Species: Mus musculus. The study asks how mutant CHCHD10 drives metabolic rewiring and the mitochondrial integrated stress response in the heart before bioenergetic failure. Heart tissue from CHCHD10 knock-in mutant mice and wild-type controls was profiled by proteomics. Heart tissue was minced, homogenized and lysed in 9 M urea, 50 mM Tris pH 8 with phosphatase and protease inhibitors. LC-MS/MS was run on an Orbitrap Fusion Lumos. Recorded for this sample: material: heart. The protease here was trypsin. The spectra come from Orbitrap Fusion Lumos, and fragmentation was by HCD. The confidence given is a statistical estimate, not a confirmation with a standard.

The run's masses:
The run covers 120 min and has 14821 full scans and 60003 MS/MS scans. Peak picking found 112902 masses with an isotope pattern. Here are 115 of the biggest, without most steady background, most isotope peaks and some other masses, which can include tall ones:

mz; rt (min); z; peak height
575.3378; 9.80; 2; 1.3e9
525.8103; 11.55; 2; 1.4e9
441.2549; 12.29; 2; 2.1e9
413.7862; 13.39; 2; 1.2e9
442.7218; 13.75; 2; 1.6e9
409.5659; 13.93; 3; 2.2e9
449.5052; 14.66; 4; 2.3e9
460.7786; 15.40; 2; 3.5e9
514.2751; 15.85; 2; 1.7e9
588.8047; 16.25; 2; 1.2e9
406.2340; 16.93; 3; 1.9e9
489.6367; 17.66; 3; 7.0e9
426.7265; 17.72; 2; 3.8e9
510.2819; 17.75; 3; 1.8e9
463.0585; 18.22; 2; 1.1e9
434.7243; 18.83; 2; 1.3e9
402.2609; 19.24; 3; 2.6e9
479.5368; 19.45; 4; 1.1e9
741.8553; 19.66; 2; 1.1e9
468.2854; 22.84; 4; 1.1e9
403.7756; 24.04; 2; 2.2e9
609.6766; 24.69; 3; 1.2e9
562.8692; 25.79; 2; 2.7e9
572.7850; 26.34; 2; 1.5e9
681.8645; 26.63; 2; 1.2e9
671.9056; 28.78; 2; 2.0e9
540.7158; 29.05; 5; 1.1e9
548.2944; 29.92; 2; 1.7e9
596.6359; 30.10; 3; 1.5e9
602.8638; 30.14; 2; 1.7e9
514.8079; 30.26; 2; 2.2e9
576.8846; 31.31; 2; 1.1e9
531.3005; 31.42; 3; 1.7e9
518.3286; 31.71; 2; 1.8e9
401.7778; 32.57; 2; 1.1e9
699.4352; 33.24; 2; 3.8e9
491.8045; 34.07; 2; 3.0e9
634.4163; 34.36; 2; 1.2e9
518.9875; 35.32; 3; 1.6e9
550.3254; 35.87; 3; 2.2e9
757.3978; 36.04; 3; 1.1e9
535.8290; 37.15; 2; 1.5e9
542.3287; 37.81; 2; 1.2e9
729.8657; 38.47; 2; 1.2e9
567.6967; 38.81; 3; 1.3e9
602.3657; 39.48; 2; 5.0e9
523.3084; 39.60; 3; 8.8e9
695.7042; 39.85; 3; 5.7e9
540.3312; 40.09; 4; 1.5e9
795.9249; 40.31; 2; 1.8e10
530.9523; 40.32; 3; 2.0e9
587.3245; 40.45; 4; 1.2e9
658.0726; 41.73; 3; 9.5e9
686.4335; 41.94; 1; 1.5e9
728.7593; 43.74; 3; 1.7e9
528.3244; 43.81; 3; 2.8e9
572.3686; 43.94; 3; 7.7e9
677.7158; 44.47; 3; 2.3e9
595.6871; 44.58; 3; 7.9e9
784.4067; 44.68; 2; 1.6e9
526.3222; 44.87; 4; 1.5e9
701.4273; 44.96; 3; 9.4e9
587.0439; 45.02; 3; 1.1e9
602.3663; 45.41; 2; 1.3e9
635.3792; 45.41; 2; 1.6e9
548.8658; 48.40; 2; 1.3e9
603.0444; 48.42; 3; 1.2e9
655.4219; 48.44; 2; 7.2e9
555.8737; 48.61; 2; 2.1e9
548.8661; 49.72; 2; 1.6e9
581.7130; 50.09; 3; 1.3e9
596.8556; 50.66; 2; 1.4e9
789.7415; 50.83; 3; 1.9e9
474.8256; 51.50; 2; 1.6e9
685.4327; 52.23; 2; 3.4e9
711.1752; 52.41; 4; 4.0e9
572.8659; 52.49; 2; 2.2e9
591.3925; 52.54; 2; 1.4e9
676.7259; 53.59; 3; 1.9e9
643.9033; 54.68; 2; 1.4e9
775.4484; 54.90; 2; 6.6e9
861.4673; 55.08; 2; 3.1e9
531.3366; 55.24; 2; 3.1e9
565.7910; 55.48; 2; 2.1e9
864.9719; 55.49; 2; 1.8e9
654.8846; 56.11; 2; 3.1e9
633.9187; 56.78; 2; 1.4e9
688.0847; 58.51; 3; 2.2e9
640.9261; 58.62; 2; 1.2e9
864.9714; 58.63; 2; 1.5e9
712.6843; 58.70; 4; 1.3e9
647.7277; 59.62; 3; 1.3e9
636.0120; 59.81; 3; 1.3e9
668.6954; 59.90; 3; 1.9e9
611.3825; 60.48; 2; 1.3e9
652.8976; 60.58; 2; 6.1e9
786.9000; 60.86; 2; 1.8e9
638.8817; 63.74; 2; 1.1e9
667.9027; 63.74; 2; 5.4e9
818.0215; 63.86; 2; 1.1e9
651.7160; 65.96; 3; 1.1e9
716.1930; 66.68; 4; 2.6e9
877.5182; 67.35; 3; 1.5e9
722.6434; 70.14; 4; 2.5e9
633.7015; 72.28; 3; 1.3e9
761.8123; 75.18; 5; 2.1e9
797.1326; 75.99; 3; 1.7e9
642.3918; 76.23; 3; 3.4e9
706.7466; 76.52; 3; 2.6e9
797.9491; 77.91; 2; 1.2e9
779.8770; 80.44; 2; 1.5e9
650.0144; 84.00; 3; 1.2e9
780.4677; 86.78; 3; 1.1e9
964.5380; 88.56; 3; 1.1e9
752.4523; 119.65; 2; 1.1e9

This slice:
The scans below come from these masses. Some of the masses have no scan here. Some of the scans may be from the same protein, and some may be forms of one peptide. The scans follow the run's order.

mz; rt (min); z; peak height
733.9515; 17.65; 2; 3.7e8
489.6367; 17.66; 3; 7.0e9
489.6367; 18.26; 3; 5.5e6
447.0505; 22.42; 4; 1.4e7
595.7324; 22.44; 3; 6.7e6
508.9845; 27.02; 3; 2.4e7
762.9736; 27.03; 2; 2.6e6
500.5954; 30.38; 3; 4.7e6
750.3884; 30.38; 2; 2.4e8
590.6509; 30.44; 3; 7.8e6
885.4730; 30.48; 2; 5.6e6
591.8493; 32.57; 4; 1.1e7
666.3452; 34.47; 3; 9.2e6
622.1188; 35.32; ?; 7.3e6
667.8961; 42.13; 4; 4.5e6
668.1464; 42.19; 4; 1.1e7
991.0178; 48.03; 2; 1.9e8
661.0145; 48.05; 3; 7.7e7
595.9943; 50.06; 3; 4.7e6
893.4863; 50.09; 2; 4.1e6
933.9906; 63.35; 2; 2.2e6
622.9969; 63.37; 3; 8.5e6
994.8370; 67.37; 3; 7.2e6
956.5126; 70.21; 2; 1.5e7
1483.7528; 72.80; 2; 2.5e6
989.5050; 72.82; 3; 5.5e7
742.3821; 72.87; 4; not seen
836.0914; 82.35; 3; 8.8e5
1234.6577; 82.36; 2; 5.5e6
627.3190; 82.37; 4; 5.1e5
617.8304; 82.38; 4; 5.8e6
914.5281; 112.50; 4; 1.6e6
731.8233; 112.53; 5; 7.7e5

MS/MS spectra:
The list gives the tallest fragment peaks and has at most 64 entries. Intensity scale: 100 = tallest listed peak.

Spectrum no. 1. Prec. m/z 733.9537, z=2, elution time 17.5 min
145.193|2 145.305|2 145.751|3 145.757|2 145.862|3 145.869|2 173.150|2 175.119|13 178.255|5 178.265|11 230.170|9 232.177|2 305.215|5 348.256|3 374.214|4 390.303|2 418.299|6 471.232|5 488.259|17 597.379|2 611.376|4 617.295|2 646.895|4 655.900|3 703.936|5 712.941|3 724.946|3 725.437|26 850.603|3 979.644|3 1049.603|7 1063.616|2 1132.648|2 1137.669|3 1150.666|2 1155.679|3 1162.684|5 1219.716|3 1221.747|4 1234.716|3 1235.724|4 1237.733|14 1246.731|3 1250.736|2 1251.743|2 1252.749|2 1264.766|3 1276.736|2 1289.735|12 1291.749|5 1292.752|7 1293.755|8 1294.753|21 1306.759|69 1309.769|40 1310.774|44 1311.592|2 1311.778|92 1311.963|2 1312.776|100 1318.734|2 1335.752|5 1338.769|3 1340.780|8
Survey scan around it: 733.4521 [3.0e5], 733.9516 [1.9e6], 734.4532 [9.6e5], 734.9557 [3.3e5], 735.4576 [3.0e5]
Sequences that fit:
#1 [TMTpro]-LK[TMTpro]ENQAR (0.99)
From: Myosin-6 (Myh6, Q02566)
Peak annotations: prec-NH3 2+ (725.44), y(4) (488.26), y(1) (175.12), y(6) (1049.60), b(1) (418.30), tag ion (305.22), y(4)-NH3 (471.23), b(6) 2+ (646.90), b(5) (1221.75), y(3) (374.21), b(5) 2+ (611.38), prec-H2O 2+ (724.95), b(3) (979.64), b(2) (850.60), a(1) (390.30), y(5) (617.30)

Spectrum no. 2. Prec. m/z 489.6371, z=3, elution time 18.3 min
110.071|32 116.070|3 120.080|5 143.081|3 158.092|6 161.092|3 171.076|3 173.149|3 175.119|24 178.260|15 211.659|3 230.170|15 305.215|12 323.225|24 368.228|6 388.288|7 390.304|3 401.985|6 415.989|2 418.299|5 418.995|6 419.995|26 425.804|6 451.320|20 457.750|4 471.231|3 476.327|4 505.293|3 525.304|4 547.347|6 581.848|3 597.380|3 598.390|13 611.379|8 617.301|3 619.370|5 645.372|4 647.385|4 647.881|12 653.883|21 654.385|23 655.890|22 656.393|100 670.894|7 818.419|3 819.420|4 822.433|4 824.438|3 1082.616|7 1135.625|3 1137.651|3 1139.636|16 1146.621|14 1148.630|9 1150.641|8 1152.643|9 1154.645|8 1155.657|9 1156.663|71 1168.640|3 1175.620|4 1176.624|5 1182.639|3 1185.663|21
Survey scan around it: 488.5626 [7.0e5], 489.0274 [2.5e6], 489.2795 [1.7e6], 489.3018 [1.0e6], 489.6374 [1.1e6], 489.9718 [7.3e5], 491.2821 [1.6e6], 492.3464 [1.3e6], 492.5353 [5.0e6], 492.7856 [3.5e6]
Same neutral mass as scan 1, at another charge. Shared peaks include that scan's b(1), b(5) 2+, y(1) and y(5).
Sequences that fit:
#1 [TMTpro]-LK[TMTpro]ENQAR (0.90)
From: Myosin-6 (Myh6, Q02566)
Peak annotations: y(1) (175.12), tag ion (305.22), b(5) 2+ (611.38), b(2) 2+ (425.80), b(4) 2+ (547.35), y(1)-NH3 (158.09), b(1) (418.30), y(6) 2+ (525.30), y(5) (617.30), a(1) (390.30), y(4)-NH3 (471.23)

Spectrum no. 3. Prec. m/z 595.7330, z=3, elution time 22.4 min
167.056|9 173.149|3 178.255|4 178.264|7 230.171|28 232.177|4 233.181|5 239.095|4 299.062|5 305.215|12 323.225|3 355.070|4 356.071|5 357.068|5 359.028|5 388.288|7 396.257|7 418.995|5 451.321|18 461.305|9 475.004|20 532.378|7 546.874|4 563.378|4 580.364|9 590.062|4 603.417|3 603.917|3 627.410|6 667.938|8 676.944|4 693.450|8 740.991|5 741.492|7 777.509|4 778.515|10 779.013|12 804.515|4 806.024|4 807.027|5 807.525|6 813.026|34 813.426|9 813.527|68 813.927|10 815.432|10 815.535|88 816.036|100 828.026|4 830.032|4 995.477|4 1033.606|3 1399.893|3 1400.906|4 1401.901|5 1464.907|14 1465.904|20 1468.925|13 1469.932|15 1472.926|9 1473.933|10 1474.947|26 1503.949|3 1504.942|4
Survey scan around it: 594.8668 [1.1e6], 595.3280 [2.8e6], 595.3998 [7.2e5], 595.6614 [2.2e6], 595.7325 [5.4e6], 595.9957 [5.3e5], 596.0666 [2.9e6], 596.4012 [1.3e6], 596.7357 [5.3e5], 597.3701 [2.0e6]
Sequences that fit:
#1 VK[TMTpro]QK[TMTpro]LEK[TMTpro] (0.85)
From: Myosin-6 (Myh6, Q02566) (or a close relative)
Peak annotations: y(1) (451.32), tag ion (305.22), y(2) (580.36), b(6) 2+ (667.94), y(3) (693.45), b(2) (532.38), y(5) 2+ (627.41), b(4) 2+ (546.87), y(4) 2+ (563.38), prec-NH3 3+ (590.06), b(5) 2+ 13C (603.92), b(5) 2+ (603.42)

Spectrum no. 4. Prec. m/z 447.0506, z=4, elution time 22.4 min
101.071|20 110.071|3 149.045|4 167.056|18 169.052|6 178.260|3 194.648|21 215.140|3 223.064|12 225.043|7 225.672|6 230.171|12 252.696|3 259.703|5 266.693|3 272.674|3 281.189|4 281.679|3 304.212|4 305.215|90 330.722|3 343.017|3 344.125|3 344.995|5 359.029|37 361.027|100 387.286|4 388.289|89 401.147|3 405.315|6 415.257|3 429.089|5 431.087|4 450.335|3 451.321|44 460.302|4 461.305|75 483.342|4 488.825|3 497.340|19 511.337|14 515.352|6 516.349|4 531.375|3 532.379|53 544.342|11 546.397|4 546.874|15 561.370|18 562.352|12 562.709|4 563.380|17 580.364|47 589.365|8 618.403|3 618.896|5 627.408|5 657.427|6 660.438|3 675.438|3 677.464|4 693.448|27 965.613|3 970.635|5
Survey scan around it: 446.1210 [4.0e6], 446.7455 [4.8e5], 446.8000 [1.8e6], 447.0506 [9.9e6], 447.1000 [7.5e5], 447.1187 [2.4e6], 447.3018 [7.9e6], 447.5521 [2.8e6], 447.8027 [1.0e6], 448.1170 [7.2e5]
The same neutral mass as scan 3, at another charge and at about the same time. Recurring here: scan 3's b(2), b(4) 2+, y(1), y(2), y(3), y(4) 2+ and y(5) 2+.
Sequences that fit:
#1 VK[TMTpro]QK[TMTpro]LEK[TMTpro] (0.99)
From: Myosin-6 (Myh6, Q02566) (or a close relative)
Peak annotations: tag ion (305.22), b(2) (532.38), y(2) (580.36), y(1) (451.32), y(3) (693.45), Imm-Q (101.07), y(4) 2+ (563.38), b(4) 2+ (546.87), y(2)-H2O (562.35), b(2)-NH3 (515.35), y(5) 2+ (627.41), y(5)-NH3 2+ (618.90), y(6) 3+ (562.71), y(2)-H2O 2+ (281.68), y(5)-H2O 2+ (618.40), b(3) 2+ (330.72), b(2) 2+ (266.69), y(3)-H2O (675.44), b(3) (660.44)

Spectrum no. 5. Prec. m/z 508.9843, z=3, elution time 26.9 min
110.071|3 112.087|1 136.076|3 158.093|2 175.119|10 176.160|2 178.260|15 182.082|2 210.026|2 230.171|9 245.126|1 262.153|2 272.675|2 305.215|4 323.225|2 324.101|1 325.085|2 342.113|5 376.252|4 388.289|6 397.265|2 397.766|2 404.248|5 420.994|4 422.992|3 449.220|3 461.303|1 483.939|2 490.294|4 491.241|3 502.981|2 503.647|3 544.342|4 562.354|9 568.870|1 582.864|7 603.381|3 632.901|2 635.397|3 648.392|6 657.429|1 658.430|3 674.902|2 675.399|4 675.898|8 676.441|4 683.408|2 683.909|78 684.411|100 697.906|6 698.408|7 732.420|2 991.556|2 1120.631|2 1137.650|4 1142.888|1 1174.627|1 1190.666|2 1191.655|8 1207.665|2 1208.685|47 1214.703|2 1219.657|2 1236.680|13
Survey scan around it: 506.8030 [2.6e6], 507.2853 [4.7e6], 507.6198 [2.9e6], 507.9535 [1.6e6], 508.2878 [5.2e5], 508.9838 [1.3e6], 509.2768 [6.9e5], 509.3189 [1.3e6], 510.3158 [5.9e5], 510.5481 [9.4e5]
Sequences that fit:
#1 [TMTpro]-ANLEK[TMTpro]VSR (0.90)
From: Myosin-6 (Myh6, Q02566)
Peak annotations: y(1) (175.12), b(5) 2+ (582.86), tag ion (305.22), b(2) (490.29), b(1) (376.25), b(3) (603.38), prec-H2O 3+ (502.98), b(4) (732.42), y(4) 2+ (397.27), y(1)-NH3 (158.09), y(2) (262.15), y(2)-NH3 (245.13), Imm-R-NH3 (112.09)

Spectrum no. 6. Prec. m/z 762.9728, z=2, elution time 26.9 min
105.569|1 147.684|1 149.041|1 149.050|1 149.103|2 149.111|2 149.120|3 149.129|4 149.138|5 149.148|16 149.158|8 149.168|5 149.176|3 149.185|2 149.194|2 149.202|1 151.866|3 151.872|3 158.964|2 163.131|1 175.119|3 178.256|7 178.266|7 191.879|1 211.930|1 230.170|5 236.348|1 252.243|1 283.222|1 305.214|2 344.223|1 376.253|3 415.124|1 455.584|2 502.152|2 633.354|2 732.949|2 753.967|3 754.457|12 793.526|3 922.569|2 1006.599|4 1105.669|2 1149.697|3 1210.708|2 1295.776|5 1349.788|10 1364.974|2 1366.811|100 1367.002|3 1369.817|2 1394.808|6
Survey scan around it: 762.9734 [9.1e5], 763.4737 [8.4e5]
Sequences that fit:
#1 [TMTpro]-ANLEK[TMTpro]VSR (0.90)
From: Myosin-6 (Myh6, Q02566)
Peak annotations: prec-NH3 2+ (754.46), y(1) (175.12), b(1) (376.25), y(7) (1149.70), y(4) (793.53), prec-H2O 2+ (753.97), tag ion (305.21), y(5) (922.57)

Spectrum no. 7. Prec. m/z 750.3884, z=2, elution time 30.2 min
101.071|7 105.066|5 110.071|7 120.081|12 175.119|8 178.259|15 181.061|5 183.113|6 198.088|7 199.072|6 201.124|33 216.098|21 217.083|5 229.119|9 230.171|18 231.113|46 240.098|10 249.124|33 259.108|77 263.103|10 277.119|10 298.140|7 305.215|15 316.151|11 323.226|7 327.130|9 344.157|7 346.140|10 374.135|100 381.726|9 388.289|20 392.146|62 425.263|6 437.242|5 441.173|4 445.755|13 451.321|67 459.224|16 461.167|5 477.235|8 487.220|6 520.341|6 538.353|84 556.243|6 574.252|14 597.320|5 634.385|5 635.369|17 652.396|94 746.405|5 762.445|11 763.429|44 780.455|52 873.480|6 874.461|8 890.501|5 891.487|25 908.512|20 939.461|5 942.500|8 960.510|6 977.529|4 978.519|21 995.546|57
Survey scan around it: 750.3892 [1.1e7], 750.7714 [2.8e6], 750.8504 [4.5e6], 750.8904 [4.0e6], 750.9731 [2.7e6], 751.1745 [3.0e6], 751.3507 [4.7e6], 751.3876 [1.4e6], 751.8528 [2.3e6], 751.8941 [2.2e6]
Sequences that fit:
#1 EFDISQQNSK[TMTpro] (0.99)
From: Myosin-6 (Myh6, Q02566)
Peak annotations: b(3)-H2O (374.14), y(3) (652.40), y(2) (538.35), b(2)-H2O (259.11), y(1) (451.32), b(3) (392.15), y(6) (995.55), y(4) (780.46), y(4)-NH3 (763.43), IS internal (201.12), a(2) (249.12), y(5)-NH3 (891.49), y(6)-NH3 (978.52), SQ internal (216.10), y(5) (908.51), y(3)-NH3 (635.37), tag ion (305.22), b(5)-H2O (574.25), y(5)-H2O 2+ (445.76), Imm-F (120.08), y(4)-H2O (762.45), DIS internal (316.15), b(2) (277.12), FD internal (263.10), DI internal (229.12), DIS-H2O internal (298.14), SQ-H2O internal (198.09), SQQ internal (344.16), Imm-Q (101.07), b(4)-H2O (487.22), y(2)-H2O (520.34), IS-H2O internal (183.11), y(5)-H2O (890.50), y(3)-H2O (634.39), y(6)-H2O (977.53)

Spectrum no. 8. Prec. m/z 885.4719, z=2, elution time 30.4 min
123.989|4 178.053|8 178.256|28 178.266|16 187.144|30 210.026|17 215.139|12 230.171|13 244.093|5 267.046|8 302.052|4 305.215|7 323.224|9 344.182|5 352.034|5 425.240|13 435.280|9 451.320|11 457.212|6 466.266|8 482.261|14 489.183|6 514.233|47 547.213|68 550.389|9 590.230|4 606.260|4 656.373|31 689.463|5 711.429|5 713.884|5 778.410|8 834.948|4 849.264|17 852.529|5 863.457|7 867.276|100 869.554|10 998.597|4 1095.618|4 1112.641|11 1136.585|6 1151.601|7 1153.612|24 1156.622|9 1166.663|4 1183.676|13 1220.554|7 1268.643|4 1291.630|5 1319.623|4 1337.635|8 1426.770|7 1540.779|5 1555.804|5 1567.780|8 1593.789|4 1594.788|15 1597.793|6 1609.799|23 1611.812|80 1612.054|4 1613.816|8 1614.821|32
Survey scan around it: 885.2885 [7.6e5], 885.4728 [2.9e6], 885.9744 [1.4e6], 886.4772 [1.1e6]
Sequences that fit:
#1 TLEDQANEYRVK[TMTpro] (0.99)
From: Myosin-6 (Myh6, Q02566)
Peak annotations: y(8) 2+ (656.37), a(2) (187.14), y(7) (1183.68), b(2) (215.14), y(1) (451.32), y(6) (1112.64), y(4) (869.55), y(2) (550.39), y(10) 2+ (778.41), b(10) (1220.55), tag ion (305.22), y(9) (1426.77), y(9) 2+ (713.88), y(10) (1555.80), y(3)-NH3 (689.46), a(11) (1291.63), b(3) (344.18), y(4)-NH3 (852.53), y(6)-NH3 (1095.62), b(11) (1319.62), y(11) 2+ (834.95), y(5) (998.60)

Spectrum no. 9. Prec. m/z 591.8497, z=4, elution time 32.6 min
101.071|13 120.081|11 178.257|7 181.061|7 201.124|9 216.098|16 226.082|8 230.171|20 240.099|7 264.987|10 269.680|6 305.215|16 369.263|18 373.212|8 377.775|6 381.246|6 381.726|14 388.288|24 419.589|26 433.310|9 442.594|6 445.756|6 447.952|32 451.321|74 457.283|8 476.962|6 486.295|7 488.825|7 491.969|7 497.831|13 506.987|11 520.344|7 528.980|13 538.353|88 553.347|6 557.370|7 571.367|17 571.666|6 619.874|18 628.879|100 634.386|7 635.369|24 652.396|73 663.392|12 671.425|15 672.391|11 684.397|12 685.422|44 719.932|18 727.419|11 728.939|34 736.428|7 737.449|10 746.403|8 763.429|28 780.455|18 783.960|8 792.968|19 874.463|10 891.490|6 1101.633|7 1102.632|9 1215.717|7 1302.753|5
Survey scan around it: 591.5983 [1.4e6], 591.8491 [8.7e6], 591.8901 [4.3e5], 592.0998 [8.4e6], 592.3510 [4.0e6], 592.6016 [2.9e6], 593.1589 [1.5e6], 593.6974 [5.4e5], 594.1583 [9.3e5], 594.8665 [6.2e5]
Against scan 7, this peptide measures about 864.61 Da heavier. The peaks in common include that scan's y(1), y(2), y(3) and y(4).
Sequences that fit:
#1 [TMTpro]-KK[TMTpro]EFDISQQNSK[TMTpro] (0.95)
From: Myosin-6 (Myh6, Q02566)
Peak annotations: b(5) 2+ (628.88), y(2) (538.35), y(1) (451.32), y(3) (652.40), b(6) 2+ (685.42), b(7) 2+ (728.94), y(4)-NH3 (763.43), b(5) 3+ (419.59), y(3)-NH3 (635.37), b(8) 2+ (792.97), y(4) (780.46), b(7)-H2O 2+ (719.93), b(5)-H2O 2+ (619.87), b(4) 2+ (571.37), tag ion (305.22), SQ internal (216.10), y(4)-H2O 2+ (381.73), b(3) 2+ (497.83), Imm-Q (101.07), b(8) 3+ (528.98), Imm-F (120.08), IS internal (201.12), b(1) (433.31), b(8)-H2O 2+ (783.96), b(6) 3+ (457.28), y(2)-H2O (520.34), b(3)-H2O 2+ (488.83), y(3)-H2O (634.39), b(7) 3+ (486.30), y(5)-H2O 2+ (445.76), b(4) 3+ (381.25), y(2) 2+ (269.68), b(9) 3+ (571.67), y(5)-NH3 (891.49)

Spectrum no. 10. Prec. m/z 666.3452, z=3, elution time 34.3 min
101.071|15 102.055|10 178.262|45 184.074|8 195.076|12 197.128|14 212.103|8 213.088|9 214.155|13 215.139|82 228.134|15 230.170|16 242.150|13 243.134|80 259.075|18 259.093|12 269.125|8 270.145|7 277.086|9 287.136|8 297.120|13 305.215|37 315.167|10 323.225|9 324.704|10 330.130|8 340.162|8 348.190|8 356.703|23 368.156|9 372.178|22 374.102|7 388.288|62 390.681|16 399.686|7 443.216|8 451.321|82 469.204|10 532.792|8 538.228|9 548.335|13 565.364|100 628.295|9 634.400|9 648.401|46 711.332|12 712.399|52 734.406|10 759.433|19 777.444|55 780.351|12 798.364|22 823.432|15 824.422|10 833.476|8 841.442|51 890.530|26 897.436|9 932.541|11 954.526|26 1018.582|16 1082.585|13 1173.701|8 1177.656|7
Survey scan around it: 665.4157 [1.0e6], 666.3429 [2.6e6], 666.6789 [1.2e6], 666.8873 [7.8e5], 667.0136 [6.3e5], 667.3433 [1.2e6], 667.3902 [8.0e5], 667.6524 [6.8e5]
Sequences that fit:
#1 LEEAGGATSVQIEM[Oxidation]NK[TMTpro] (0.99)
From: Myosin-6 (Myh6, Q02566) (or a close relative)
Peak annotations: y(2) (565.36), y(1) (451.32), a(2) (215.14), b(2) (243.13), y(4)-CH4SO (777.44), y(3) (712.40), y(4) (841.44), y(3)-CH4SO (648.40), tag ion (305.22), y(5)-CH4SO (890.53), y(5) (954.53), y(3) 2+ (356.70), b(3) (372.18), b(9)-H2O (798.36), EM[Oxidation]-H2O internal (259.08), y(6)-CH4SO (1018.58), y(4)-H2O (823.43), Imm-Q (101.07), VQ internal (228.13), QI-CO internal (214.16), QI internal (242.15), y(2)-NH3 (548.34), y(6) (1082.59), EE internal (259.09), b(8)-H2O (711.33), Imm-E (102.06), SVQ internal (315.17), y(4)-NH3 (824.42), y(3)-CH4SO 2+ (324.70), EM[Oxidation] internal (277.09), b(7) (628.30), b(10)-H2O (897.44), y(6)-H2O 2+ (532.79), y(3)-NH3 2+ (348.19), b(4) (443.22), GGAT internal (287.14), EEA internal (330.13)

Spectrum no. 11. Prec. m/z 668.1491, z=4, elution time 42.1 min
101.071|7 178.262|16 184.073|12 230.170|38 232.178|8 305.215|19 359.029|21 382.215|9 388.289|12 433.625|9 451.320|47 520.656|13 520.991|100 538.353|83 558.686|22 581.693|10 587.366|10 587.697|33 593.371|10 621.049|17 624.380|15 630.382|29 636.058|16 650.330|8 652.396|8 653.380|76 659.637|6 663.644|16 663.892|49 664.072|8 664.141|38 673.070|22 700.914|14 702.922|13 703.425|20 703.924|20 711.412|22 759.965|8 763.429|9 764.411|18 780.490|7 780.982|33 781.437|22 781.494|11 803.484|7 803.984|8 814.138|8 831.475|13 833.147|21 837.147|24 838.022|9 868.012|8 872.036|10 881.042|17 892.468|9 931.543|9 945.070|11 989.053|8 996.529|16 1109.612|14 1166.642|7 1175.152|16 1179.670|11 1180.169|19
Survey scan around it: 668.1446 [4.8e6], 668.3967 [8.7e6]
Sequences that fit:
#1 [TMTpro]-K[TMTpro]K[TMTpro]EFDISQQN[Deamidated]SK[TMTpro] (0.95)
From: Myosin-6 (Myh6, Q02566)
Peak annotations: b(5) 3+ (520.99), y(2) (538.35), y(3) (653.38), prec-NH3 4+ (663.89), y(1) (451.32), prec-NH3 4+ 13C (664.14), b(5) 2+ (780.98), b(7) 3+ (587.70), b(8) 3+ (630.38), b(9) 3+ (673.07), b(10) 3+ (711.41), b(6) 3+ (558.69), y(4) (781.44), tag ion (305.22), y(4)-NH3 (764.41), b(7) 2+ (881.04), prec-H2O 4+ (663.64), y(6) (996.53), y(7) (1109.61), b(8) 2+ (945.07), b(7)-H2O 2+ (872.04), y(4)-H2O (763.43), y(4)-H2O 2+ (382.22), y(5)-NH3 (892.47), b(3) 3+ (433.63), Imm-Q (101.07)

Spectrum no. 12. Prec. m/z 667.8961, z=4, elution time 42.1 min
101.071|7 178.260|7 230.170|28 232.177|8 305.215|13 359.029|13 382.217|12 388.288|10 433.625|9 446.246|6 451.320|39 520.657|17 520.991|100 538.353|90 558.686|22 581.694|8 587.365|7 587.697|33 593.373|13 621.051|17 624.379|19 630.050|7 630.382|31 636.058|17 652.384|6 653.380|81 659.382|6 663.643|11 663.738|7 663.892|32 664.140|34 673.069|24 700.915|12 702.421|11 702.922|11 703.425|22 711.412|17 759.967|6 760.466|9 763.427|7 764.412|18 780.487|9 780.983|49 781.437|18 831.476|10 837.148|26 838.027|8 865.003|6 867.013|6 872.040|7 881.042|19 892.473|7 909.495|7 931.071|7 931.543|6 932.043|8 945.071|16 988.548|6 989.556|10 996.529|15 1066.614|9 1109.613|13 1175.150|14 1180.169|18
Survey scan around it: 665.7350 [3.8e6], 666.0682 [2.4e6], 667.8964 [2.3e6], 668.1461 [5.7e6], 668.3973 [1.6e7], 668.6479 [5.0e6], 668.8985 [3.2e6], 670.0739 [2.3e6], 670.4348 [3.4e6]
Against scan 9, the neutral mass is about 304.19 Da heavier. Recurring here: scan 9's y(1) and y(2). Shifted by that mass, divided by the ion's charge: that scan's b(5) 2+ to 780.98, b(5) 3+ to 520.99, b(6) 3+ to 558.69, b(7) 2+ to 881.04, b(7) 3+ to 587.70.
Sequences that fit:
#1 [TMTpro]-K[TMTpro]K[TMTpro]EFDISQQNSK[TMTpro] (0.90)
From: Myosin-6 (Myh6, Q02566)
Peak annotations: b(5) 3+ (520.99), y(2) (538.35), b(5) 2+ (780.98), y(1) (451.32), prec-NH3 4+ 13C2 (664.14), b(7) 3+ (587.70), prec-NH3 4+ 13C (663.89), b(8) 3+ (630.38), b(9) 3+ (673.07), b(6) 3+ (558.69), b(7) 2+ (881.04), b(8) 2+ (945.07), tag ion (305.22), y(4)-NH3 2+ (382.22), prec-NH3 4+ (663.64), b(3) 3+ (433.63), Imm-Q (101.07), b(7)-H2O 2+ (872.04), y(4)-NH3 (763.43), y(5)-NH3 2+ (446.25)

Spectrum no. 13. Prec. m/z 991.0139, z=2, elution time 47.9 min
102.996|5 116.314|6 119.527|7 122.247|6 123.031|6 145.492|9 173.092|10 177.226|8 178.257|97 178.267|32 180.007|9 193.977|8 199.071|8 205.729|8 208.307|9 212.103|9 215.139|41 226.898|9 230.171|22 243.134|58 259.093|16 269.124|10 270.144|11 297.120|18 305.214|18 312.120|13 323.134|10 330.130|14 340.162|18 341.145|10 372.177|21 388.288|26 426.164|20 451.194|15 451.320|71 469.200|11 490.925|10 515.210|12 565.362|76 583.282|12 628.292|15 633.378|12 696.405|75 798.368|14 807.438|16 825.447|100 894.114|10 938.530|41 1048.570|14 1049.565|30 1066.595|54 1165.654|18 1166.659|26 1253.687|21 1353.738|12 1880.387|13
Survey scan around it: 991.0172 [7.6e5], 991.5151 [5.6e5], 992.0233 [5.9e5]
Relative to scan 10, the neutral mass is about 16.00 Da lighter. Recurring here: that scan's b(2), b(3), b(7), y(1) and y(2). Moved by the same mass: scan 10's y(3) to 696.41, y(4) to 825.45, y(5) to 938.53, y(6) to 1066.60.
Sequences that fit:
#1 LEEAGGATSVQIEMNK[TMTpro] (0.99)
From: Myosin-6 (Myh6, Q02566) (or a close relative)
Peak annotations: y(4) (825.45), y(2) (565.36), y(3) (696.41), y(1) (451.32), b(2) (243.13), y(6) (1066.60), a(2) (215.14), y(5) (938.53), y(6)-NH3 (1049.57), y(7) 13C (1166.66), b(3) (372.18), y(7) (1165.65), tag ion (305.21), EE internal (259.09), y(4)-H2O (807.44), b(7) (628.29), EEA internal (330.13), b(9)-H2O (798.37), y(6)-H2O (1048.57), EEA-H2O internal (312.12), y(9) (1353.74), AT internal (173.09)

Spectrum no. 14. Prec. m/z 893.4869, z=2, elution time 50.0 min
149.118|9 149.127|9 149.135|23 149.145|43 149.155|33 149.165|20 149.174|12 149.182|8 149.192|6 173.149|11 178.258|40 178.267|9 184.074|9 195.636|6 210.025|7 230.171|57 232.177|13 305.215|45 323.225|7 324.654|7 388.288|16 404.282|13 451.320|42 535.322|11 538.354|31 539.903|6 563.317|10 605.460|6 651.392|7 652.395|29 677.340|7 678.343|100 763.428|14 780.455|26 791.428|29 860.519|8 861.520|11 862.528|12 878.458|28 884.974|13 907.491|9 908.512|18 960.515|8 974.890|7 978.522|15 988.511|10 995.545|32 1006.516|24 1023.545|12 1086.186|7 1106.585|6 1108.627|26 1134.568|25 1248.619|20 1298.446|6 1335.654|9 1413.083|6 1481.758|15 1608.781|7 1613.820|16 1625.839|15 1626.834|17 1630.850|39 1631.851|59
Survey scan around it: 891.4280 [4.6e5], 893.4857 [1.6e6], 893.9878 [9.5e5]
Compared with scan 7, the neutral mass is about 286.20 Da heavier. Shared peaks include that scan's y(1), y(2), y(3), y(4), y(5) and y(6). Shifted by that mass: scan 7's b(2) to 563.32, b(3) to 678.34.
Sequences that fit:
#1 [TMTpro]-E[Dehydrated]FDISQQNSK[TMTpro] (0.75)
#2 [TMTpro]-EFD[Dehydrated]ISQQNSK[TMTpro] (0.15)
From: Myosin-6 (Myh6, Q02566)
Peak annotations, assuming the first: b(3) (678.34), tag ion (305.22), y(1) (451.32), y(6) (995.55), y(2) (538.35), y(3) (652.40), b(4) (791.43), b(5) (878.46), y(4) (780.46), y(7) (1108.63), b(7) (1134.57), b(6) (1006.52), b(8) (1248.62), y(5) (908.51), y(6)-NH3 (978.52), y(4)-NH3 (763.43), prec-NH3 2+ (884.97), a(2) (535.32), b(2) (563.32), b(6)-H2O (988.51), b(9) (1335.65), a(7) (1106.59)

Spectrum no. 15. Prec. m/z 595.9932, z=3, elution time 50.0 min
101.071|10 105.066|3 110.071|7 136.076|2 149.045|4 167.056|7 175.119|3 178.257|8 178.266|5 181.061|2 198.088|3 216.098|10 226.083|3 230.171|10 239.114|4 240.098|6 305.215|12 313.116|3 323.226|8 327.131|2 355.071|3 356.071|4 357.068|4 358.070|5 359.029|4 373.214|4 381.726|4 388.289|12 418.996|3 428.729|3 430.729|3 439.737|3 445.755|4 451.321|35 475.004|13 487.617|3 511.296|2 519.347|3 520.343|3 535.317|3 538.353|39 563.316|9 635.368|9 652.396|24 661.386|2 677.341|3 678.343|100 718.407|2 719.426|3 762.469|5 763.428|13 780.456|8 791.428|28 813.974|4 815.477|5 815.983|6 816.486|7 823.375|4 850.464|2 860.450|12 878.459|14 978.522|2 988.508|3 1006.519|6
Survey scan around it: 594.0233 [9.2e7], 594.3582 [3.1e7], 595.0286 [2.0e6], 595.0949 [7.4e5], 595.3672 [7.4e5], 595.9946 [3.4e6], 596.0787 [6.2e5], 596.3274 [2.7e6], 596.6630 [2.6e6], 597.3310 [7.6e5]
Against scan 7, the neutral mass is about 286.20 Da heavier. The peaks in common include scan 7's y(1), y(2), y(3) and y(4). Shifted by that mass: scan 7's b(2) to 563.32, b(3) to 678.34.
Sequences that fit:
#1 [TMTpro]-E[Dehydrated]FDISQQNSK[TMTpro] (0.75)
#2 [TMTpro]-EFD[Dehydrated]ISQQNSK[TMTpro] (0.15)
From: Myosin-6 (Myh6, Q02566)
Peak annotations, assuming the first: b(3) (678.34), y(2) (538.35), y(1) (451.32), b(4) (791.43), y(3) (652.40), b(5) (878.46), y(4)-NH3 (763.43), tag ion (305.22), b(5)-H2O (860.45), Imm-Q (101.07), SQ internal (216.10), b(2) (563.32), y(3)-NH3 (635.37), y(4) (780.46), b(6) (1006.52), y(4)-H2O 2+ (381.73), y(5)-H2O 2+ (445.76), SQ-H2O internal (198.09), b(6)-H2O (988.51), y(2)-H2O (520.34), a(2) (535.32), a(5) (850.46), y(6)-NH3 (978.52)

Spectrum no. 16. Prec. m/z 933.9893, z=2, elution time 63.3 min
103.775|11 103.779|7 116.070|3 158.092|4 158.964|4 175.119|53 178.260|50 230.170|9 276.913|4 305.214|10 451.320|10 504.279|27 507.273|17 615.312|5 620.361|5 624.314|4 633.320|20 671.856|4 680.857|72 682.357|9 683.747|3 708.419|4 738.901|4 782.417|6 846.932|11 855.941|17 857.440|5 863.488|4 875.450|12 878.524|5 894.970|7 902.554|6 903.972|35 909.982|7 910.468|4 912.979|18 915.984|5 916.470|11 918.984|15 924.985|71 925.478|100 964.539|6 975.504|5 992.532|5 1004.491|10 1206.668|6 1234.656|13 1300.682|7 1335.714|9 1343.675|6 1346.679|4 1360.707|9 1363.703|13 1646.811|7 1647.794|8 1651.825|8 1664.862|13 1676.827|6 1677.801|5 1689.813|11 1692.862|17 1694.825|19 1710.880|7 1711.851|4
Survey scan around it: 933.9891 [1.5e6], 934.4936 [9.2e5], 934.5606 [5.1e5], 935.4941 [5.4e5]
Sequences that fit:
#1 [TMTpro]-SDLSRELEEISER (0.99)
From: Myosin-6 (Myh6, Q02566) (or a close relative)
Peak annotations: prec-NH3 2+ (925.48), y(11) 2+ (680.86), prec-H2O 2+ (924.99), y(1) (175.12), y(4) (504.28), y(5) (633.32), b(12) (1692.86), b(2) (507.27), b(9) (1363.70), b(8) (1234.66), a(12) (1664.86), y(7) (875.45), b(12) 2+ (846.93), y(8) (1004.49), tag ion (305.21), y(11) (1360.71), b(9) 2+ (682.36), a(9) (1335.71), y(11)-NH3 (1343.68), a(6) (964.54), a(8) (1206.67), b(11) 2+ (782.42), b(6)-NH3 (975.50), b(3) (620.36), y(7)-H2O (857.44), y(5)-H2O (615.31), b(6) (992.53), y(11)-H2O 2+ (671.86), y(10) 2+ (624.31), b(9)-NH3 (1346.68), b(5) (863.49), b(10) 2+ (738.90), y(1)-NH3 (158.09)

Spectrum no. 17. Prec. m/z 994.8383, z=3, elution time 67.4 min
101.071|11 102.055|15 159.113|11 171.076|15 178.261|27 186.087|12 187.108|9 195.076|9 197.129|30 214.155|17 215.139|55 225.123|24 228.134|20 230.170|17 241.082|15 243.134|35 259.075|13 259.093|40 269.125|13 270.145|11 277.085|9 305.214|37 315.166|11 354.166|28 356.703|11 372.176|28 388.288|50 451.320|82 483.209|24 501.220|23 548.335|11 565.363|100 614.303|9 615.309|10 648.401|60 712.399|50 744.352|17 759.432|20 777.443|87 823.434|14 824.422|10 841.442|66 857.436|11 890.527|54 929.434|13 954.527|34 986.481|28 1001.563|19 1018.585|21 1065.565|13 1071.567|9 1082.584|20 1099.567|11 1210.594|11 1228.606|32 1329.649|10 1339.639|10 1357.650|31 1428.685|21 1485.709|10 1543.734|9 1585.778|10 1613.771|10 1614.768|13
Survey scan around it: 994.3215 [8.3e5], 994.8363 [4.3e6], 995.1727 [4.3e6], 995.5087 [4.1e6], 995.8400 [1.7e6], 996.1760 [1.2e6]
Compared with scan 10, this peptide measures about 985.48 Da heavier. Shared peaks include scan 10's y(1), y(2), y(3), y(3) 2+, y(4), y(5) and y(6). Moved by the same mass: that scan's b(2) to 1228.61 (b(10) here), b(3) to 1357.65 (b(11) here), b(4) to 1428.69 (b(12) here), b(7) to 1613.77 (b(15) here).
Sequences that fit:
#1 ELEEISERLEEAGGATSVQIEM[Oxidation]NK[TMTpro] (0.99)
From: Myosin-6 (Myh6, Q02566) (or a close relative)
Peak annotations: y(2) (565.36), y(4)-CH4SO (777.44), y(1) (451.32), y(4) (841.44), y(3)-CH4SO (648.40), a(2) (215.14), y(5)-CH4SO (890.53), y(3) (712.40), EE internal (259.09), tag ion (305.21), b(2) (243.13), y(5) (954.53), b(10) (1228.61), b(11) (1357.65), b(3)-H2O (354.17), b(8) (986.48), b(3) (372.18), b(2)-H2O (225.12), b(4)-H2O (483.21), b(4) (501.22), y(6)-CH4SO (1018.59), b(12) (1428.69), y(6) (1082.58), VQ internal (228.13), a(1) (102.06), EE-H2O internal (241.08), y(4)-H2O (823.43), y(6)-NH3 (1065.57), EM[Oxidation]-H2O internal (259.08), b(15) 13C (1614.77), AGG internal (186.09), y(2)-NH3 (548.34), Imm-Q (101.07), y(3) 2+ (356.70), b(9) (1099.57), b(10)-H2O (1210.59), SV-CO internal (159.11), SVQ internal (315.17), b(13) (1485.71), a(15) (1585.78), b(15) (1613.77), b(11)-H2O (1339.64), a(11) (1329.65), y(4)-NH3 (824.42), b(5) (614.30), a(9) (1071.57), EM[Oxidation] internal (277.09), SV internal (187.11)

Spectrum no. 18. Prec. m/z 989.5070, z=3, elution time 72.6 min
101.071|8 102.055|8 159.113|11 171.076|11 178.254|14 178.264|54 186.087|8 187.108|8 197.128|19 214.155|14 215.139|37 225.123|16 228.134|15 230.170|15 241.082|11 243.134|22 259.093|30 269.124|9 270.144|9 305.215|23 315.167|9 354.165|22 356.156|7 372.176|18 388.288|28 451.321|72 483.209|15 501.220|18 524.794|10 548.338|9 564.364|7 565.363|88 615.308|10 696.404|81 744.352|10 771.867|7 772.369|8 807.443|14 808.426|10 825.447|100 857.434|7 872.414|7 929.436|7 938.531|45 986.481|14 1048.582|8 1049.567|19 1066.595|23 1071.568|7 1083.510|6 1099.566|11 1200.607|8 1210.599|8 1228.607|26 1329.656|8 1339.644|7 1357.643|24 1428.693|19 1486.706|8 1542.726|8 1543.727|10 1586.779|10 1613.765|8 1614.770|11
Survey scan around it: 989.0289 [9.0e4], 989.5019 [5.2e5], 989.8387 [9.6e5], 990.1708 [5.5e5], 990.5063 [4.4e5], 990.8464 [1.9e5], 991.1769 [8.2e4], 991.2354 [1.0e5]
Against scan 17, the neutral mass is about 15.99 Da lighter. Recurring here: scan 17's b(8), b(9), b(10), b(11), b(12), b(15), y(1) and y(2). Moved by the same mass: that scan's y(3) to 696.40, y(4) to 825.45, y(5) to 938.53, y(6) to 1066.60.
Sequences that fit:
#1 ELEEISERLEEAGGATSVQIEMNK[TMTpro] (0.99)
From: Myosin-6 (Myh6, Q02566) (or a close relative)
Peak annotations: y(4) (825.45), y(2) (565.36), y(3) (696.40), y(1) (451.32), y(5) (938.53), a(2) (215.14), EE internal (259.09), b(10) (1228.61), b(11) (1357.64), y(6) (1066.60), tag ion (305.22), b(2) (243.13), b(3)-H2O (354.17), y(6)-NH3 (1049.57), b(12) (1428.69), b(3) (372.18), b(4) (501.22), b(2)-H2O (225.12), b(4)-H2O (483.21), VQ internal (228.13), y(4)-H2O (807.44), b(8) (986.48), SV-CO internal (159.11), EE-H2O internal (241.08), b(9) (1099.57), b(15) 13C (1614.77), y(6)-H2O 2+ (524.79), y(4)-NH3 (808.43), b(14) 13C (1543.73), y(2)-NH3 (548.34), SVQ internal (315.17), y(6)-H2O (1048.58), a(1) (102.06), SV internal (187.11), a(11) (1329.66), b(14) (1542.73), b(10)-H2O (1210.60), AGG internal (186.09), Imm-Q (101.07), a(10) (1200.61), b(15) (1613.77), b(14) 2+ 13C (772.37), b(11)-H2O (1339.64), b(14) 2+ (771.87), a(9) (1071.57)

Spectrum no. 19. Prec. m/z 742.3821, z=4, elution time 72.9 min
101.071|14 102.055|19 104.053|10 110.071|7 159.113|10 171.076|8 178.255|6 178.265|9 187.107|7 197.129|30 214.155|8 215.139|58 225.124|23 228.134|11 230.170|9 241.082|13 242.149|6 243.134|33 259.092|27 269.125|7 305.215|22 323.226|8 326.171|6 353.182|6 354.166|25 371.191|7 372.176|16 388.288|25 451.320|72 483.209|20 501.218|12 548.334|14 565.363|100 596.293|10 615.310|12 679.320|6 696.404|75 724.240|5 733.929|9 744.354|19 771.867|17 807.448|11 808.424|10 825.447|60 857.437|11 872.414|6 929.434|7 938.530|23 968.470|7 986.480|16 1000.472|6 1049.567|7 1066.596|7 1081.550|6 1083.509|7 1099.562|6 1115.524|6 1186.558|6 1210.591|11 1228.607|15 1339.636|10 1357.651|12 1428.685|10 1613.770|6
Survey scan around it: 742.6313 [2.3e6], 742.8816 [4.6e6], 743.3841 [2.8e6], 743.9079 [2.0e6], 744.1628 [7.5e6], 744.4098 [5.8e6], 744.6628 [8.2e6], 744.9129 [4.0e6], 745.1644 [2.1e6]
The same neutral mass as scan 18, in a different charge state and at about the same time. Recurring here: scan 18's b(14) 2+, b(15), y(1), y(2), y(3), y(4), y(5) and y(6).
Sequences that fit:
#1 ELEEISERLEEAGGATSVQIEMNK[TMTpro] (0.99)
From: Myosin-6 (Myh6, Q02566) (or a close relative)
Peak annotations: y(2) (565.36), y(3) (696.40), y(1) (451.32), y(4) (825.45), a(2) (215.14), b(2) (243.13), EE internal (259.09), b(3)-H2O (354.17), b(2)-H2O (225.12), y(5) (938.53), tag ion (305.22), b(4)-H2O (483.21), a(1) (102.06), b(14) 2+ (771.87), b(8) (986.48), b(3) (372.18), b(10) (1228.61), Imm-Q (101.07), y(2)-NH3 (548.33), EE-H2O internal (241.08), b(4) (501.22), b(11) (1357.65), VQ internal (228.13), b(10)-H2O (1210.59), b(11)-H2O (1339.64), y(4)-NH3 (808.42), Imm-M (104.05), SV-CO internal (159.11), b(12) (1428.69), b(5)-H2O (596.29), QI-CO internal (214.16), b(8)-H2O (968.47), y(6)-NH3 (1049.57), QIE internal (371.19), SV internal (187.11), y(6) (1066.60), QIE-H2O internal (353.18), b(15) (1613.77), QI internal (242.15), b(9) (1099.56), b(9)-H2O (1081.55)

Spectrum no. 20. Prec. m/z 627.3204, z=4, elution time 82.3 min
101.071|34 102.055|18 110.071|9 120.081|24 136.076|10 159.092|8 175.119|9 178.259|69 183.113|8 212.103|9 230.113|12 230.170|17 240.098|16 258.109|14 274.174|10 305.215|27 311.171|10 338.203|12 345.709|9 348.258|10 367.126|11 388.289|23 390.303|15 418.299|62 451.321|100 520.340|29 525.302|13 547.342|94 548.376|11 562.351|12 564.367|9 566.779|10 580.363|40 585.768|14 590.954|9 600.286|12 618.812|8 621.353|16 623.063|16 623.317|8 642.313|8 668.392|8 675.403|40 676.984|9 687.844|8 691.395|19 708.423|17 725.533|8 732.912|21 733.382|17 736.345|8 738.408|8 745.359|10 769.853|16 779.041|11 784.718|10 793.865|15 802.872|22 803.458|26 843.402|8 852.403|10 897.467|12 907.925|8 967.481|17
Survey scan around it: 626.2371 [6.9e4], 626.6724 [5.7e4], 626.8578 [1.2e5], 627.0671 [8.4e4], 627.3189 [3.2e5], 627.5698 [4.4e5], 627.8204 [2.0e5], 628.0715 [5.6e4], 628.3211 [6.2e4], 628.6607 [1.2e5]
Sequences that fit:
#1 [TMTpro]-LEQQVDDLEGSLEQEK[TMTpro] with a potassium ion in place of a proton (+37.956 Da) (unlocalised) (0.90)
From: Myosin-6 (Myh6, Q02566) (or a close relative)
Peak annotations: y(1) (451.32), b(2) (547.34), b(1) (418.30), y(2) (580.36), b(3) (675.40), Imm-Q (101.07), tag ion (305.22), b(4) (803.46), y(11) 2+ (802.87), y(3)-NH3 (691.40), Imm-E (102.06), y(3) (708.42), EQ-H2O internal (240.10), prec-NH3 4+ (623.06), a(1) (390.30), y(11)-H2O 2+ (793.87), EQ internal (258.11), y(2)-H2O (562.35), EQ-CO internal (230.11), y(7) 2+ (566.78), y(12) 2+ (852.40), y(10) 2+ (745.36), y(3)-H2O 2+ (345.71), y(12)-H2O 2+ (843.40), prec-NH3 4+ 13C (623.32), y(13)-NH3 2+ (907.93), y(9) 2+ (687.84)

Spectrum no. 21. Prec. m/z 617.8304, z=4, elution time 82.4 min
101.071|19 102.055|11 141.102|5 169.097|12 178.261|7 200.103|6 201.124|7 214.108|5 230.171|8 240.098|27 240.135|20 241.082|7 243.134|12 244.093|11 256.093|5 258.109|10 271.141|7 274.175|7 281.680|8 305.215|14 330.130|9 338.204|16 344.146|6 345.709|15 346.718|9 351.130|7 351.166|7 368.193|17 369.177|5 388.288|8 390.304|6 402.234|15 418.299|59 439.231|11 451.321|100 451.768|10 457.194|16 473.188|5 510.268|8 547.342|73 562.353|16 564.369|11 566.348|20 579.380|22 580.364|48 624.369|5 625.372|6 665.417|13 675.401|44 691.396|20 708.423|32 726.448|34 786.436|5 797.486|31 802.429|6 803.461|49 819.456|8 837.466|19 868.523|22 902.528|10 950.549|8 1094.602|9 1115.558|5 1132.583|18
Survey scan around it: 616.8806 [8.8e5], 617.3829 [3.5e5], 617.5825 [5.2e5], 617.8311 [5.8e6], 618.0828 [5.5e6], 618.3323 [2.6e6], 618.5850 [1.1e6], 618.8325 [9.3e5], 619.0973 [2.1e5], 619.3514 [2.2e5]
Relative to scan 20, the neutral mass is about 37.96 Da lighter. Shared peaks include scan 20's b(1), b(2), b(3), b(4), y(1), y(2) and y(3).
Sequences that fit:
#1 [TMTpro]-LEQQVDDLEGSLEQEK[TMTpro] (0.99)
From: Myosin-6 (Myh6, Q02566) (or a close relative)
Peak annotations: y(1) (451.32), b(2) (547.34), b(1) (418.30), b(4) (803.46), y(2) (580.36), b(3) (675.40), y(3) (708.42), EQ-H2O internal (240.10), y(3)-NH3 (691.40), Imm-Q (101.07), y(4) (837.47), b(7) (1132.58), y(2)-H2O (562.35), y(3)-H2O 2+ (345.71), tag ion (305.22), LE internal (243.13), Imm-E (102.06), EQ internal (258.11), b(5) (902.53), VDD internal (330.13), y(7) (1094.60), y(5) (950.55), y(2)-H2O 2+ (281.68), y(4)-H2O (819.46), SL internal (201.12), a(1) (390.30), DDL internal (344.15), b(7)-NH3 (1115.56), b(4)-NH3 (786.44), DDLE internal (473.19)

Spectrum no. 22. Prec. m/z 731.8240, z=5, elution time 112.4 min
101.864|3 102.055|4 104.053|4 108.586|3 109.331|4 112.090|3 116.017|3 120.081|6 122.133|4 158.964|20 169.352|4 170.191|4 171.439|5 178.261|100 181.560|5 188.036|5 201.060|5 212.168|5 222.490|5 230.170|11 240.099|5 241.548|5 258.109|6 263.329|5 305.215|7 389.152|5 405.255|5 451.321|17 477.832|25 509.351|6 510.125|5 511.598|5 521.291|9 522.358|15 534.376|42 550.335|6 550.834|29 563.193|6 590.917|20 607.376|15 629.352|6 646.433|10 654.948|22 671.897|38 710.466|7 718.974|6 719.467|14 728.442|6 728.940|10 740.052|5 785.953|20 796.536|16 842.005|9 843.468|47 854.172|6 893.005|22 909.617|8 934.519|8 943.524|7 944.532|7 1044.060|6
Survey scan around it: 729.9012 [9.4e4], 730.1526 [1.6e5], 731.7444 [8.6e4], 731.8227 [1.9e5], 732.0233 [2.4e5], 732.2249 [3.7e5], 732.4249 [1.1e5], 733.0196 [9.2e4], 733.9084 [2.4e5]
Sequences that fit:
#1 [TMTpro]-SEFK[TMTpro]LELDDVTSNMEQIIK[TMTpro]AK[TMTpro] (0.99)
From: Myosin-6 (Myh6, Q02566) (or a close relative)
Peak annotations: b(9) 2+ (843.47), y(4) 2+ (534.38), b(6) 2+ (671.90), b(4) 2+ (550.83), y(3) 2+ (477.83), y(6) 2+ (654.95), b(10) 2+ (893.01), y(5) 2+ (590.92), b(8) 2+ (785.95), y(1) (451.32), b(5) 2+ (607.38), y(2) (522.36), y(7) 2+ (719.47), y(6)-NH3 2+ (646.43), b(2) (521.29), y(9) 2+ (842.01), b(11)-H2O 2+ (934.52), tag ion (305.22), y(7)-H2O 2+ (710.47), b(11) 2+ (943.52), Imm-F (120.08), b(13) 2+ (1044.06), EQ internal (258.11), b(7) 2+ (728.44), EQ-H2O internal (240.10), MEQ internal (389.15), Imm-E (102.06), Imm-M (104.05)

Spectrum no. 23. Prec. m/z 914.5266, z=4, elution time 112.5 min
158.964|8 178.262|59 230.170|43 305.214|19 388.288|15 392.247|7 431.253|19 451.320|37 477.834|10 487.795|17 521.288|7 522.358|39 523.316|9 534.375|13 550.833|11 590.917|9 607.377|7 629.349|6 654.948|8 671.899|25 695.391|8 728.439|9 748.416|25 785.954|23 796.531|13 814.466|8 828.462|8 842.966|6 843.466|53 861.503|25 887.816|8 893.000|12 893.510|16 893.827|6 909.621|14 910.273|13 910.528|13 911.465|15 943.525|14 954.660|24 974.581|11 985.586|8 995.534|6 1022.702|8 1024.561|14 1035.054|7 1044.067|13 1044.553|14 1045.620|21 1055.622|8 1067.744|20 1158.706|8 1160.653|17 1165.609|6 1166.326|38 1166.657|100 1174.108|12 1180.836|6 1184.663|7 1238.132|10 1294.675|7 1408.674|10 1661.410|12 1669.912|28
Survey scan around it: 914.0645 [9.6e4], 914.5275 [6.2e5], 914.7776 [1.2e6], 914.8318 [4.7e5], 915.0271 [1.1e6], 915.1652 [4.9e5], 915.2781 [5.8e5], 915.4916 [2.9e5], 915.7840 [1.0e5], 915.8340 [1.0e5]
Same neutral mass as scan 22, at another charge and at about the same time. Shared peaks include that scan's b(11) 2+, b(13) 2+, y(1), y(2), y(3) 2+, y(4) 2+, y(5) 2+ and y(6) 2+.
Sequences that fit:
#1 [TMTpro]-SEFK[TMTpro]LELDDVTSNMEQIIK[TMTpro]AK[TMTpro] (0.99)
From: Myosin-6 (Myh6, Q02566) (or a close relative)
Peak annotations: b(9) 2+ (843.47), y(2) (522.36), y(1) (451.32), b(6) 2+ (671.90), y(3) (954.66), b(8) 2+ (785.95), y(4) (1067.74), tag ion (305.21), b(11) 2+ (943.53), prec-NH3 4+ 13C (910.53), prec-NH3 4+ (910.27), b(13) 2+ (1044.07), y(4) 2+ (534.38), b(10) 2+ (893.00), b(15) 2+ (1174.11), b(4) 2+ (550.83), y(3) 2+ (477.83), b(16) 2+ (1238.13), b(7) 2+ (728.44), y(5) 2+ (590.92), y(6) 2+ (654.95), y(12) 2+ (985.59), b(1) (392.25), b(5) 2+ (607.38), b(2) (521.29), b(13)-H2O 2+ (1035.05), b(17) 2+ (1294.68), y(5) (1180.84)

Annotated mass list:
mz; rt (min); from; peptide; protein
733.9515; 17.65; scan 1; [TMTpro]-LK[TMTpro]ENQAR; Myh6
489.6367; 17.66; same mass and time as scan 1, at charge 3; [TMTpro]-LK[TMTpro]ENQAR; Myh6
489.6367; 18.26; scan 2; [TMTpro]-LK[TMTpro]ENQAR; Myh6
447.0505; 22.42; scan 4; VK[TMTpro]QK[TMTpro]LEK[TMTpro]; Myh6 (or a close relative)
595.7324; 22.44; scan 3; VK[TMTpro]QK[TMTpro]LEK[TMTpro]; Myh6 (or a close relative)
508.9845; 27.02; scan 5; [TMTpro]-ANLEK[TMTpro]VSR; Myh6
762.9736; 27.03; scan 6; [TMTpro]-ANLEK[TMTpro]VSR; Myh6
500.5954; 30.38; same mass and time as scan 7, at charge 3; EFDISQQNSK[TMTpro]; Myh6
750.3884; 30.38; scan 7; EFDISQQNSK[TMTpro]; Myh6
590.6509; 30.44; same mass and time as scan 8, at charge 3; TLEDQANEYRVK[TMTpro]; Myh6
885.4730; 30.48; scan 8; TLEDQANEYRVK[TMTpro]; Myh6
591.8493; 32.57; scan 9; [TMTpro]-KK[TMTpro]EFDISQQNSK[TMTpro]; Myh6
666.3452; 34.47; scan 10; LEEAGGATSVQIEM[Oxidation]NK[TMTpro]; Myh6 (or a close relative)
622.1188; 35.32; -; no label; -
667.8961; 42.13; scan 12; [TMTpro]-K[TMTpro]K[TMTpro]EFDISQQNSK[TMTpro]; Myh6
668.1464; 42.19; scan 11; [TMTpro]-K[TMTpro]K[TMTpro]EFDISQQN[Deamidated]SK[TMTpro]; Myh6
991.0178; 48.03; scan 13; LEEAGGATSVQIEMNK[TMTpro]; Myh6 (or a close relative)
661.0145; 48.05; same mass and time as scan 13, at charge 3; LEEAGGATSVQIEMNK[TMTpro]; Myh6 (or a close relative)
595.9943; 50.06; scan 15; [TMTpro]-E[Dehydrated]FDISQQNSK[TMTpro] (site uncertain); Myh6
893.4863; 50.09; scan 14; [TMTpro]-E[Dehydrated]FDISQQNSK[TMTpro] (site uncertain); Myh6
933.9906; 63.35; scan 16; [TMTpro]-SDLSRELEEISER; Myh6 (or a close relative)
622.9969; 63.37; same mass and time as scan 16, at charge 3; [TMTpro]-SDLSRELEEISER; Myh6 (or a close relative)
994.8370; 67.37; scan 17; ELEEISERLEEAGGATSVQIEM[Oxidation]NK[TMTpro]; Myh6 (or a close relative)
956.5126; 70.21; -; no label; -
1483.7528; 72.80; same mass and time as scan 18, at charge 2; ELEEISERLEEAGGATSVQIEMNK[TMTpro]; Myh6 (or a close relative)
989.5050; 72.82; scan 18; ELEEISERLEEAGGATSVQIEMNK[TMTpro]; Myh6 (or a close relative)
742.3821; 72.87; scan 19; ELEEISERLEEAGGATSVQIEMNK[TMTpro]; Myh6 (or a close relative)
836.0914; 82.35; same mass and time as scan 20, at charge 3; [TMTpro]-LEQQVDDLEGSLEQEK[TMTpro] with a potassium ion in place of a proton (+37.956 Da); the site is not settled; Myh6 (or a close relative)
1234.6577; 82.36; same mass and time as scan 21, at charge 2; [TMTpro]-LEQQVDDLEGSLEQEK[TMTpro]; Myh6 (or a close relative)
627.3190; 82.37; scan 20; [TMTpro]-LEQQVDDLEGSLEQEK[TMTpro], carrying a potassium ion in place of a proton (+37.956 Da) at an undetermined site; Myh6 (or a close relative)
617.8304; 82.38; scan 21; [TMTpro]-LEQQVDDLEGSLEQEK[TMTpro]; Myh6 (or a close relative)
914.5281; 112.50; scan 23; [TMTpro]-SEFK[TMTpro]LELDDVTSNMEQIIK[TMTpro]AK[TMTpro]; Myh6 (or a close relative)
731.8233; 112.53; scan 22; [TMTpro]-SEFK[TMTpro]LELDDVTSNMEQIIK[TMTpro]AK[TMTpro]; Myh6 (or a close relative)

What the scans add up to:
- Scans 1, 2, 3, 4, 5, 6, 7, 8, 9, 10, 11, 12, 13, 14, 15, 16, 17, 18, 19, 20, 21, 22 and 23: 11 peptides of Myosin-6 (Myh6, Q02566). These scans cover residues 1029-1044, 1084-1095, 1110-1116, 1139-1167, 1215-1221 and 1224-1264 of its 1938 residues. 6 of the peptides could also come from a close relative.